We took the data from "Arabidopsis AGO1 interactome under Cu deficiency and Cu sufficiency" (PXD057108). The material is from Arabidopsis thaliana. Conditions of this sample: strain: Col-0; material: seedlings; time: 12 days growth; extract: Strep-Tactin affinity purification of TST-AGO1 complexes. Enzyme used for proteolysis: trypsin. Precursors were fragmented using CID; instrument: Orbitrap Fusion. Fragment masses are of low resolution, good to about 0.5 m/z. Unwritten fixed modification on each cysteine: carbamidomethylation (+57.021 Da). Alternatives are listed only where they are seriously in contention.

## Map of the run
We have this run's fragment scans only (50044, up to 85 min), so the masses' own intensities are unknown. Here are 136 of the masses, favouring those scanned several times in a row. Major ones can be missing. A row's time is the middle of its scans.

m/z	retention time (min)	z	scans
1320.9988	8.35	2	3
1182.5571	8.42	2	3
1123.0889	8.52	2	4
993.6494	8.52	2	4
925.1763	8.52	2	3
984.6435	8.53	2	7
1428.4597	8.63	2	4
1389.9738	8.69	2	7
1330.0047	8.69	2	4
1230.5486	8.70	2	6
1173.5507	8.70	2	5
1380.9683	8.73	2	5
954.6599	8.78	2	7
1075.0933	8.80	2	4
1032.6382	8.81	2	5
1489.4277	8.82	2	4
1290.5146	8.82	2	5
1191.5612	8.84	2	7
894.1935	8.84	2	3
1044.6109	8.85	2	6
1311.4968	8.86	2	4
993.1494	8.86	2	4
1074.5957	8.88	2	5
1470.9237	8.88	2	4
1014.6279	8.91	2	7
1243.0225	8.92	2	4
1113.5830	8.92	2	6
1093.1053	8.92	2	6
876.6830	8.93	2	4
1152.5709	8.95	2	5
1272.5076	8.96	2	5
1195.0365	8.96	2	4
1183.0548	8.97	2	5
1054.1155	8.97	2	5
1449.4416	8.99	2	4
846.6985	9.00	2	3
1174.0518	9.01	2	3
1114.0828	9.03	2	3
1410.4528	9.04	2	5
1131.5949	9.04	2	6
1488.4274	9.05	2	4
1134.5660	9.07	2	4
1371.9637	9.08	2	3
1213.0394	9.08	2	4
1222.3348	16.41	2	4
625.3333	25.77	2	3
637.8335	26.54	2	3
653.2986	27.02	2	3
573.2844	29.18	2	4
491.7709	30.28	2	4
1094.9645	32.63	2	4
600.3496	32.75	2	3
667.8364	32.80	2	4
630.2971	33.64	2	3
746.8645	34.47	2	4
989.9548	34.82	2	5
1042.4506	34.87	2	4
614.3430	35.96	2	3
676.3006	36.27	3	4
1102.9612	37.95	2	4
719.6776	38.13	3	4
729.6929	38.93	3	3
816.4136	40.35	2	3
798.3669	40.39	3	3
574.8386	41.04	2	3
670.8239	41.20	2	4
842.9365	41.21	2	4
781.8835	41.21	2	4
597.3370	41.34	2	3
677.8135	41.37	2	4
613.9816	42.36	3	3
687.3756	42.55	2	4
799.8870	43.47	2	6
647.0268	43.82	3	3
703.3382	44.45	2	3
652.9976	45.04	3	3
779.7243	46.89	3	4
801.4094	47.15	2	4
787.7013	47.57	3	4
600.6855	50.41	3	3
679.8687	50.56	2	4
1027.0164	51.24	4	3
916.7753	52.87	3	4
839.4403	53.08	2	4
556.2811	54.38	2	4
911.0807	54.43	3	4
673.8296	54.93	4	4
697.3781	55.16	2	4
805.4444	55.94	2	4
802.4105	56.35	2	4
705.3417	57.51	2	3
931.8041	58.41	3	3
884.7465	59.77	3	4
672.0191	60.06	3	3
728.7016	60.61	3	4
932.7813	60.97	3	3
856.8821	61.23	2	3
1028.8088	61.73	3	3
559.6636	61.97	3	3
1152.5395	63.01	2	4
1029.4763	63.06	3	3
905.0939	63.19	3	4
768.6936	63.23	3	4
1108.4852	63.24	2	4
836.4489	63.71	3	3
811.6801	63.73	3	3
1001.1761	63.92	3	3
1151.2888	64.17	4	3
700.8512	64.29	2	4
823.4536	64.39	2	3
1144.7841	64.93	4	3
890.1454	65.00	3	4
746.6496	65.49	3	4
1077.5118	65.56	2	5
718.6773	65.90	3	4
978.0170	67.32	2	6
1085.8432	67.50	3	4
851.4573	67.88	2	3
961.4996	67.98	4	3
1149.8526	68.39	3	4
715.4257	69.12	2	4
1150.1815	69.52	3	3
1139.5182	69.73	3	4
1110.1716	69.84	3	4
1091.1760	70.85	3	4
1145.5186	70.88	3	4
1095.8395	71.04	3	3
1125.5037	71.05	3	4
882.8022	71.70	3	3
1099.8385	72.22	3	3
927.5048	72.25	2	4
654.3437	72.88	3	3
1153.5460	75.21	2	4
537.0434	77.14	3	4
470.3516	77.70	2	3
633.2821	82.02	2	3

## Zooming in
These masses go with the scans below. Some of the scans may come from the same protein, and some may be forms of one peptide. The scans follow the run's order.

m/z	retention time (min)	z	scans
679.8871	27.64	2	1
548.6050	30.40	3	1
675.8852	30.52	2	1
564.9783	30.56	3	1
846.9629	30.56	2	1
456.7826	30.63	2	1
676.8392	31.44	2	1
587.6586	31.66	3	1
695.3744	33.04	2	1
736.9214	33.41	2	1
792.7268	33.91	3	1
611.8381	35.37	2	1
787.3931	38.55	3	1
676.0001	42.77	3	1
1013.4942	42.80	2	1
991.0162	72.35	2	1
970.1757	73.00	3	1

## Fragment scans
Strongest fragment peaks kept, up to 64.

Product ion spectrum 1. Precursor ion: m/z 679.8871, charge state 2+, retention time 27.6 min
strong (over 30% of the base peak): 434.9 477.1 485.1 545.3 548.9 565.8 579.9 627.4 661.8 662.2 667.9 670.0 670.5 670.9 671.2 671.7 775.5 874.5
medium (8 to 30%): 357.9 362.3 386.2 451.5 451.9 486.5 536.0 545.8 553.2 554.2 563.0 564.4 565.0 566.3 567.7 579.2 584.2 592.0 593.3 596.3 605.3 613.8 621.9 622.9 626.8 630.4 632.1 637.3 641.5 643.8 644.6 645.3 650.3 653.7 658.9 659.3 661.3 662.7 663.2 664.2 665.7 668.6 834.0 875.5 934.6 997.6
Candidates, best first:
#1 VTANVVVAKDGTGK - 0.99
Protein: Pectinesterase/pectinesterase inhibitor 18 (PME18, Q1JPL7)
Ions assigned:
362.3 y4
477.1 y5
605.3 y6
775.5 y8
874.5 y9
579.9 y12++
630.4 y13++
386.2 b4
485.1 b5
584.2 b6
997.6 b10
566.3 b6-H2O
670.9 prec-H2O++
875.5 y9 iso1

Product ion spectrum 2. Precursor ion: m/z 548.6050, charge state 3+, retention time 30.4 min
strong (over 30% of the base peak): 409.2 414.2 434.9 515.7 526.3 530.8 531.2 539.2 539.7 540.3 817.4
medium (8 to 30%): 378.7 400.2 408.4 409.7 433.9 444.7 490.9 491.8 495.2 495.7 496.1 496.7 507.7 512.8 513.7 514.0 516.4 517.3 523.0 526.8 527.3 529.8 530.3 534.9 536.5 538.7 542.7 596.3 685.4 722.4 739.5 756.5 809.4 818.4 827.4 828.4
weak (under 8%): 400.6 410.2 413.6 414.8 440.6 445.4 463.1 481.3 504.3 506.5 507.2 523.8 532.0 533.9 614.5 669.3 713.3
Candidates, best first:
#1 TVNEAVAAAPENSNTR - 0.90
Protein: Pectinesterase/pectinesterase inhibitor 18 (PME18, Q1JPL7)
Ions assigned:
817.4 y7
409.2 y7++
444.7 y8++
515.7 y10++
722.4 y14++
614.5 b6
685.4 b7
756.5 b8
378.7 b8++
827.4 b9
414.2 b9++
596.3 b6-H2O
818.4 y7 iso1
828.4 b9 iso1

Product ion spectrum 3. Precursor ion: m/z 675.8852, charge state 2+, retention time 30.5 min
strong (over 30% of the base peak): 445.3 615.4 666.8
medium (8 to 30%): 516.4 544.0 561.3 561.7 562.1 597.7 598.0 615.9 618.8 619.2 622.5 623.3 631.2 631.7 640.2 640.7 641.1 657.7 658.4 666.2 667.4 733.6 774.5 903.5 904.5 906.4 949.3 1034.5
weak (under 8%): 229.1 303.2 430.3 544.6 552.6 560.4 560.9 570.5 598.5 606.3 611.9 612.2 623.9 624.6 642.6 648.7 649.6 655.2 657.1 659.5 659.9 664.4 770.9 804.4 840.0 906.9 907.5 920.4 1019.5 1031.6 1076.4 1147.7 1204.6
Candidates, best first:
#1 GVYKETIDIGKK - 0.99
Protein: Pectinesterase/pectinesterase inhibitor 18 (PME18, Q1JPL7)
Ions assigned:
445.3 y4
774.5 y7
903.5 y8
1031.6 y9
516.4 y9++
597.7 y10++
906.4 b8
1019.5 b9
1076.4 b10
1204.6 b11
430.3 b4-H2O
666.8 prec-H2O++
904.5 y8 iso1

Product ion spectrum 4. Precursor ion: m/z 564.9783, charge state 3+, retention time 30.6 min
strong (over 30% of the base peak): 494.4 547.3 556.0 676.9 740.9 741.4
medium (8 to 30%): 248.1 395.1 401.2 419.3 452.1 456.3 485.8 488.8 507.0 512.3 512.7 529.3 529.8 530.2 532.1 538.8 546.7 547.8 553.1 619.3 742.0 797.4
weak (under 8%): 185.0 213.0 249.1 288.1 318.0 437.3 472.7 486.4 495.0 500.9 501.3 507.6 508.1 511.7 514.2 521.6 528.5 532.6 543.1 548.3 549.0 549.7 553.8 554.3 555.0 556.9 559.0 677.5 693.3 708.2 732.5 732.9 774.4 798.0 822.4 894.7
Candidates, best first:
#1 VIKDSKEAEQFTVAK - 0.99
Protein: Pectinesterase/pectinesterase inhibitor 18 (PME18, Q1JPL7)
Ions assigned:
693.3 y6
822.4 y7
619.3 y11++
676.9 y12++
740.9 y13++
494.4 y13+++
797.4 y14++
532.1 y14+++
213.0 b2
456.3 b4
500.9 b9++
556.0 b10-H2O++
401.2 y4-NH3 or b7++

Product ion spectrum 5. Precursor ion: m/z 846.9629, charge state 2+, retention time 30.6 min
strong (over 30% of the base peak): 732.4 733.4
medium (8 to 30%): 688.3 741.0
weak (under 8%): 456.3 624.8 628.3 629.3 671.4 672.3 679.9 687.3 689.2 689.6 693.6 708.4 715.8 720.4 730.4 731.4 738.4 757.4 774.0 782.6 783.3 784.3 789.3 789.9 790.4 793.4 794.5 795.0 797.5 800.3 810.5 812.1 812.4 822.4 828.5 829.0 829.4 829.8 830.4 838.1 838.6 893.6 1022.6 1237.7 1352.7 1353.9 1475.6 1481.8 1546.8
Candidates, best first:
#1 VIKDSKEAEQFTVAK - 0.99
Protein: Pectinesterase/pectinesterase inhibitor 18 (PME18, Q1JPL7)
Ions assigned:
1022.6 y9
1237.7 y11
1352.7 y12
741.0 y13++
797.5 y14++
671.4 b6
774.0 b14++
732.4 y13-H2O++
838.1 prec-H2O++
672.3 b6 iso1
1353.9 y12 iso1

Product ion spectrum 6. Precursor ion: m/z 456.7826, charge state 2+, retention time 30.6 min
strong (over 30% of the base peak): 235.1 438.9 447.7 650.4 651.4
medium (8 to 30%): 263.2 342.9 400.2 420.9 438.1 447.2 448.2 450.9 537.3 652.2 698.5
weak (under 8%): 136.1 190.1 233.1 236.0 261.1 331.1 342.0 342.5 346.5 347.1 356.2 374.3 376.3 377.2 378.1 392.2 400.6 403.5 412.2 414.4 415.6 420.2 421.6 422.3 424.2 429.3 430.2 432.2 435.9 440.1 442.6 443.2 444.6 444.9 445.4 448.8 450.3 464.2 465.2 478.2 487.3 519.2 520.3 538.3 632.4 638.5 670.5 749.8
Candidates, best first:
#1 YVIYVKK - 0.99
Protein: Pectinesterase/pectinesterase inhibitor 18 (PME18, Q1JPL7) (or a close relative)
Ions assigned:
374.3 y3
537.3 y4
650.4 y5
263.2 b2
376.3 b3
638.5 b5
235.1 a2
447.7 prec-H2O++
538.3 y4 iso1
651.4 y5 iso1

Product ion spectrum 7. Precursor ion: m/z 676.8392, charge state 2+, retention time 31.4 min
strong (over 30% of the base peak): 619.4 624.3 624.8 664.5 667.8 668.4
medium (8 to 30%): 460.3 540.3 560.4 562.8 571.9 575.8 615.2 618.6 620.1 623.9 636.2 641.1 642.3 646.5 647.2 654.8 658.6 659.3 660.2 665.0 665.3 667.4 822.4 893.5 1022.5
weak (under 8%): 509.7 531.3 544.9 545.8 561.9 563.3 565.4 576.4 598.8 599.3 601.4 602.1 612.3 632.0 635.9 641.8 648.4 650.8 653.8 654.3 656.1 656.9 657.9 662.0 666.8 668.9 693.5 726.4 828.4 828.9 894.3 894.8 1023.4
Relative to scan 4, this peptide measures about 340.25 Da lighter. Recurring here: scan 4's y6, y7 and y11++.
Candidates, best first:
#1 DSKEAEQFTVAK - 0.99
Protein: Pectinesterase/pectinesterase inhibitor 18 (PME18, Q1JPL7)
Ions assigned:
565.4 y5
693.5 y6
822.4 y7
893.5 y8
1022.5 y9
575.8 y10++
619.4 y11++
460.3 b4
531.3 b5
642.3 b6-H2O
667.8 prec-H2O++
894.3 y8 iso1
1023.4 y9 iso1

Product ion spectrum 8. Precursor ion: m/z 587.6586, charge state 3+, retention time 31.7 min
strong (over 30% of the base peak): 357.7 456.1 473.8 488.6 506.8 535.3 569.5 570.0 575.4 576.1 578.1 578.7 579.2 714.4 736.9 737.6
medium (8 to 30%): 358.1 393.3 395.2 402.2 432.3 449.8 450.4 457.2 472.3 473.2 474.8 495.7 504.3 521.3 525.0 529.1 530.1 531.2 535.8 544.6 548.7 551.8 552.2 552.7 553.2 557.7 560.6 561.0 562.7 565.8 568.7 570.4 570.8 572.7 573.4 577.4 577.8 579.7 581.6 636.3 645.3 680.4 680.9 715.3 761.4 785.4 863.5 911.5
Candidates, best first:
#1 CKITASSDLAPVKGSVK - 0.90
Protein: Pectinesterase/pectinesterase inhibitor 18 (PME18, Q1JPL7)
Ions assigned:
714.4 y7
785.4 y8
393.3 y8++
449.8 y9++
680.4 y14++
736.9 y15++
402.2 b3
863.5 b8
432.3 b8++
488.6 b9++
715.3 y7 iso1

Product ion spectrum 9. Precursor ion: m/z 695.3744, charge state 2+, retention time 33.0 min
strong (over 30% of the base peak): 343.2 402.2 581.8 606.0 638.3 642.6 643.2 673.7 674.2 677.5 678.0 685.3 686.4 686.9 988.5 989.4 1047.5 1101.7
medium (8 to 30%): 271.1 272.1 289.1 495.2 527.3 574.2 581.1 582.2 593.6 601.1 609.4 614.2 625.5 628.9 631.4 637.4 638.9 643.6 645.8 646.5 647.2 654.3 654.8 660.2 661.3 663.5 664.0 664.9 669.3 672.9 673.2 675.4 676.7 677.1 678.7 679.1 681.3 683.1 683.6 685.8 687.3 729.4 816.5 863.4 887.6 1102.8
Compared with scan 8, this peptide measures about 371.22 Da lighter. Recurring here: that scan's b3 and b8. Shifted by that mass: that scan's y7 to 343.2 (y3 here).
Candidates, best first:
#1 CKITASSDLAPVK - 0.99
Protein: Pectinesterase/pectinesterase inhibitor 18 (PME18, Q1JPL7)
Ions assigned:
343.2 y3
527.3 y5
729.4 y7
816.5 y8
887.6 y9
988.5 y10
1101.7 y11
289.1 b2
402.2 b3
574.2 b5
863.4 b8
1047.5 b10
271.1 b2-H2O
686.4 prec-H2O++
989.4 y10 iso1
1102.8 y11 iso1

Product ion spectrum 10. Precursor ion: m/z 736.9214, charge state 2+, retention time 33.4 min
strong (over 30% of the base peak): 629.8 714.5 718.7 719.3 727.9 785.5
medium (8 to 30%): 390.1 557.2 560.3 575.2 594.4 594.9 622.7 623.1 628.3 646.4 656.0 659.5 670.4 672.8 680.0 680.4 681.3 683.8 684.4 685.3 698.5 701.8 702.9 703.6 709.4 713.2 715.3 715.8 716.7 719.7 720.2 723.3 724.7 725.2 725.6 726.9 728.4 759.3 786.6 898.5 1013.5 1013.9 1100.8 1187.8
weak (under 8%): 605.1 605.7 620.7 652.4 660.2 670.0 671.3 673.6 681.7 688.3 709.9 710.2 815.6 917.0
Against scan 8, this peptide measures about 288.13 Da lighter. Recurring here: scan 8's y7, y8 and y14++. Moved by the same mass: that scan's b8 to 575.2 (b6 here).
Candidates, best first:
#1 ITASSDLAPVKGSVK - 0.99
Protein: Pectinesterase/pectinesterase inhibitor 18 (PME18, Q1JPL7)
Ions assigned:
390.1 y4
714.5 y7
785.5 y8
898.5 y9
1013.5 y10
1100.8 y11
1187.8 y12
594.4 y12++
629.8 y13++
680.4 y14++
575.2 b6
688.3 b7
759.3 b8
557.2 b6-H2O
670.4 b7-H2O
727.9 prec-H2O++
715.3 y7 iso1
786.6 y8 iso1

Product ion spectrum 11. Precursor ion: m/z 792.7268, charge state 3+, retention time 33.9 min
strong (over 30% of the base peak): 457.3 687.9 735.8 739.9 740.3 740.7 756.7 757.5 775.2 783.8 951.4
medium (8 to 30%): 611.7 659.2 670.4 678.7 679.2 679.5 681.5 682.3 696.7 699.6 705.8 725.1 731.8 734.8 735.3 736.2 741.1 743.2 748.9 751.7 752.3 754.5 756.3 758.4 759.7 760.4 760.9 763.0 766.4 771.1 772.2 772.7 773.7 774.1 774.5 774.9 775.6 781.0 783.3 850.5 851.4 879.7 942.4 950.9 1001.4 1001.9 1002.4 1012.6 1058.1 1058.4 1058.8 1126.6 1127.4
Candidates, best first:
#1 NM(ox)LTAQGREDQNQNTAISIQK - 0.90
Protein: Pectinesterase/pectinesterase inhibitor 18 (PME18, Q1JPL7)
Ions assigned:
760.4 y7
1002.4 y9
851.4 y15++
950.9 y17++
1001.4 y18++
1058.1 y19++
687.9 b12++

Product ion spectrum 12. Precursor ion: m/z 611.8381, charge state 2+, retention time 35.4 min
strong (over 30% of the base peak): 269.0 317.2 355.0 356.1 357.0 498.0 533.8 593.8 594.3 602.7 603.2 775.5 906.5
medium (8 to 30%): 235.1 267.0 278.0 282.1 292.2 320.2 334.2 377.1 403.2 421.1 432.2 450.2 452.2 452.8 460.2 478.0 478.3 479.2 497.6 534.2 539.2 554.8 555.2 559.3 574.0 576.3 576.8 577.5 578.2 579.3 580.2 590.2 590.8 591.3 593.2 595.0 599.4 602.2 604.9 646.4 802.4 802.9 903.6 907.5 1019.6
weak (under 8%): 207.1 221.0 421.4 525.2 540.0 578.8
Relative to scan 3, the neutral mass is about 128.09 Da lighter. The peaks in common include scan 3's b8 and b9. Shifted by that mass, divided by the ion's charge: scan 3's y4 to 317.2 (y3 here), y7 to 646.4 (y6 here), y8 to 775.5 (y7 here), y9 to 903.6 (y8 here), y9++ to 452.2 (y8++ here).
Candidates, best first:
#1 GVYKETIDIGK - 0.99
Protein: Pectinesterase/pectinesterase inhibitor 18 (PME18, Q1JPL7)
Ions assigned:
317.2 y3
432.2 y4
646.4 y6
775.5 y7
903.6 y8
452.2 y8++
533.8 y9++
320.2 b3
906.5 b8
1019.6 b9
559.3 b5-H2O
292.2 a3
603.2 prec-H2O++
907.5 b8 iso1

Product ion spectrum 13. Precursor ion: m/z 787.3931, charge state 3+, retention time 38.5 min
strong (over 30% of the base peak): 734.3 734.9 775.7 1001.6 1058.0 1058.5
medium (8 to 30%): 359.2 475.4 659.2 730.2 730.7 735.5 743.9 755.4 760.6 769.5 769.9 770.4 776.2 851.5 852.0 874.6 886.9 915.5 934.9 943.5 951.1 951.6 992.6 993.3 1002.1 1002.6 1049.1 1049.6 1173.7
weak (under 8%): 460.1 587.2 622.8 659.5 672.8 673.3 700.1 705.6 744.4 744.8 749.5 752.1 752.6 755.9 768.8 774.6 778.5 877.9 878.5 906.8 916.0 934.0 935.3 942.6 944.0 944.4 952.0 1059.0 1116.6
Relative to scan 11, this peptide measures about 16.00 Da lighter. Recurring here: that scan's y7, y17++ and y19++.
Candidates, best first:
#1 NMLTAQGREDQNQNTAISIQK - 0.99
Protein: Pectinesterase/pectinesterase inhibitor 18 (PME18, Q1JPL7)
Ions assigned:
475.4 y4
760.6 y7
874.6 y8
915.5 y16++
951.1 y17++
1058.5 y19++
359.2 b3
460.1 b4
743.9 b13++
886.9 b16++
943.5 b17++
992.6 y18-H2O++
734.9 b13-H2O++
659.2 b6 or y6
851.5 y15++ or b15++
1001.6 y18++ or b9

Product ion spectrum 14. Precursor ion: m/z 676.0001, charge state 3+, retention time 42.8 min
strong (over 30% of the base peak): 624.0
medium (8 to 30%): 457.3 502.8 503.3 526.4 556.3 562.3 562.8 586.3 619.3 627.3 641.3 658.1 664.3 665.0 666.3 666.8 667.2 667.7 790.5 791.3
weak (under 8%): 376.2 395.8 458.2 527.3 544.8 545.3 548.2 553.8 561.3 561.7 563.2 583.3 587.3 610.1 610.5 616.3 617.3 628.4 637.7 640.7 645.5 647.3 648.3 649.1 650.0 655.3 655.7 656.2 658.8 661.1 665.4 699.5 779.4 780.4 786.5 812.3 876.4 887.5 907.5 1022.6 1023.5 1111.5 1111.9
Candidates, best first:
#1 CRIDAYQDTLYTHTLR - 0.99
Protein: Pectinesterase/pectinesterase inhibitor 18 (PME18, Q1JPL7)
Ions assigned:
526.4 y4
627.3 y5
790.5 y6
624.0 y10++
545.3 b4
616.3 b5
779.4 b6
907.5 b7
1022.6 b8
562.3 b9++
619.3 b10++
502.8 y8++ or b8-H2O++
628.4 y5 iso1
791.3 y6 iso1

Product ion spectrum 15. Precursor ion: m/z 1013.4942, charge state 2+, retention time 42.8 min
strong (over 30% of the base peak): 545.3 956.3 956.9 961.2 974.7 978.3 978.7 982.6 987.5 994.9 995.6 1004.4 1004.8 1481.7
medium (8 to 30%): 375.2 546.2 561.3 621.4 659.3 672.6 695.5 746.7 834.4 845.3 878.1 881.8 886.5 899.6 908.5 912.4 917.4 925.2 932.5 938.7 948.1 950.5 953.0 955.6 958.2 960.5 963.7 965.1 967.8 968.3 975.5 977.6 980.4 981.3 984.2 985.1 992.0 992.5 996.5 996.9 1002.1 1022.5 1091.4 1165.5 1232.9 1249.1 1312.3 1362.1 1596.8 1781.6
Candidates, best first:
#1 CRIDAYQDTLYTHTLR - 0.60
#2 none of these - 0.40
Protein: Pectinesterase/pectinesterase inhibitor 18 (PME18, Q1JPL7), if the peptide is right
Ions assigned:
1481.7 y12
1596.8 y13
545.3 b4
1022.5 b8
886.5 y7-NH3
1004.4 prec-H2O++
546.2 b4 iso1

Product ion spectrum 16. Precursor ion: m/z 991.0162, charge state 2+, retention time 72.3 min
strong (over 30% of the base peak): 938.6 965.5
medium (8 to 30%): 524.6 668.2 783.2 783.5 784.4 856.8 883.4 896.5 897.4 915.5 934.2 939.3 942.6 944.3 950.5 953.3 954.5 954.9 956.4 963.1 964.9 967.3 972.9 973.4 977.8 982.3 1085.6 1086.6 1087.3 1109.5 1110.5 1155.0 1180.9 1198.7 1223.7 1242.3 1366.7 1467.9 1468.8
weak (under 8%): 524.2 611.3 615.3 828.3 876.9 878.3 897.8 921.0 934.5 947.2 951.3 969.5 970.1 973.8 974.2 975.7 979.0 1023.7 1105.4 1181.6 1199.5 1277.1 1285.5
Candidates, best first:
#1 DATIITGSLNVIDGSTTFR - 0.99
Protein: Pectinesterase/pectinesterase inhibitor 18 (PME18, Q1JPL7)
Ions assigned:
524.2 y4
611.3 y5
668.2 y6
783.2 y7
896.5 y8
1109.5 y10
1366.7 y13
1467.9 y14
615.3 b6
1085.6 b11
1198.7 b12
878.3 y8-H2O
969.5 b10-NH3
1181.6 b12-NH3
982.3 prec-H2O++
897.4 y8 iso1
1086.6 b11 iso1
1468.8 y14 iso1

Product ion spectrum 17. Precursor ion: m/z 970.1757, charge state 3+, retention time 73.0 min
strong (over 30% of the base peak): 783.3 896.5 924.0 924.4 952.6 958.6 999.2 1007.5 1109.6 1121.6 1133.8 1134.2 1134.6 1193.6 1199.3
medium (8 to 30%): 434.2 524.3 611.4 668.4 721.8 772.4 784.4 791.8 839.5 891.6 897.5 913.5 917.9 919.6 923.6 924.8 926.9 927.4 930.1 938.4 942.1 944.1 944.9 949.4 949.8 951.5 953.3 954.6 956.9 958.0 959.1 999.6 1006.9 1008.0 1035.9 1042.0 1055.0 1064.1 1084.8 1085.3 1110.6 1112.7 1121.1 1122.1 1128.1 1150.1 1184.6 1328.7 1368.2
Compared with scan 16, this peptide measures about 927.49 Da heavier. The peaks in common include scan 16's y4, y5, y6, y7, y8 and y10.
Candidates, best first:
#1 NLMLVGDGKDATIITGSLNVIDGSTTFR - 0.90
Protein: Pectinesterase/pectinesterase inhibitor 18 (PME18, Q1JPL7)
Ions assigned:
524.3 y4
611.4 y5
668.4 y6
783.3 y7
896.5 y8
1109.6 y10
1328.7 b13
721.8 b14++
1007.5 b20++
1121.1 b22++
1193.6 b24++
891.6 b18-H2O++
784.4 y7 iso1
897.5 y8 iso1
1110.6 y10 iso1

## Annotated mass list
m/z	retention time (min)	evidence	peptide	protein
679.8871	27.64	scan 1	VTANVVVAKDGTGK	PME18
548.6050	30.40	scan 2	TVNEAVAAAPENSNTR	PME18
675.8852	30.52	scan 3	GVYKETIDIGKK	PME18
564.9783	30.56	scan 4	VIKDSKEAEQFTVAK	PME18
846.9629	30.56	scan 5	VIKDSKEAEQFTVAK	PME18
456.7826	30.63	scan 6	YVIYVKK	PME18 (or a close relative)
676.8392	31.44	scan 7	DSKEAEQFTVAK	PME18
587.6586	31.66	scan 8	CKITASSDLAPVKGSVK	PME18
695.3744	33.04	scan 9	CKITASSDLAPVK	PME18
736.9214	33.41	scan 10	ITASSDLAPVKGSVK	PME18
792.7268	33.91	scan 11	NM(ox)LTAQGREDQNQNTAISIQK	PME18
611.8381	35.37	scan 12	GVYKETIDIGK	PME18
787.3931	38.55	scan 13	NMLTAQGREDQNQNTAISIQK	PME18
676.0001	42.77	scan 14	CRIDAYQDTLYTHTLR	PME18
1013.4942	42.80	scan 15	CRIDAYQDTLYTHTLR (uncertain)	PME18, if the peptide is right
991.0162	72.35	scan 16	DATIITGSLNVIDGSTTFR	PME18
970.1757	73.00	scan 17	NLMLVGDGKDATIITGSLNVIDGSTTFR	PME18

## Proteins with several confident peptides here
- Scans 1, 2, 3, 4, 5, 6, 7, 8, 9, 10, 11, 12, 13, 14, 16 and 17: 14 peptides of Pectinesterase/pectinesterase inhibitor 18 (PME18, Q1JPL7). These scans cover residues 243-256, 259-293, 296-323, 367-382, 421-458 and 524-538 of its 557 residues. 1 of the peptides could also come from a close relative. Scan 15 may belong here too.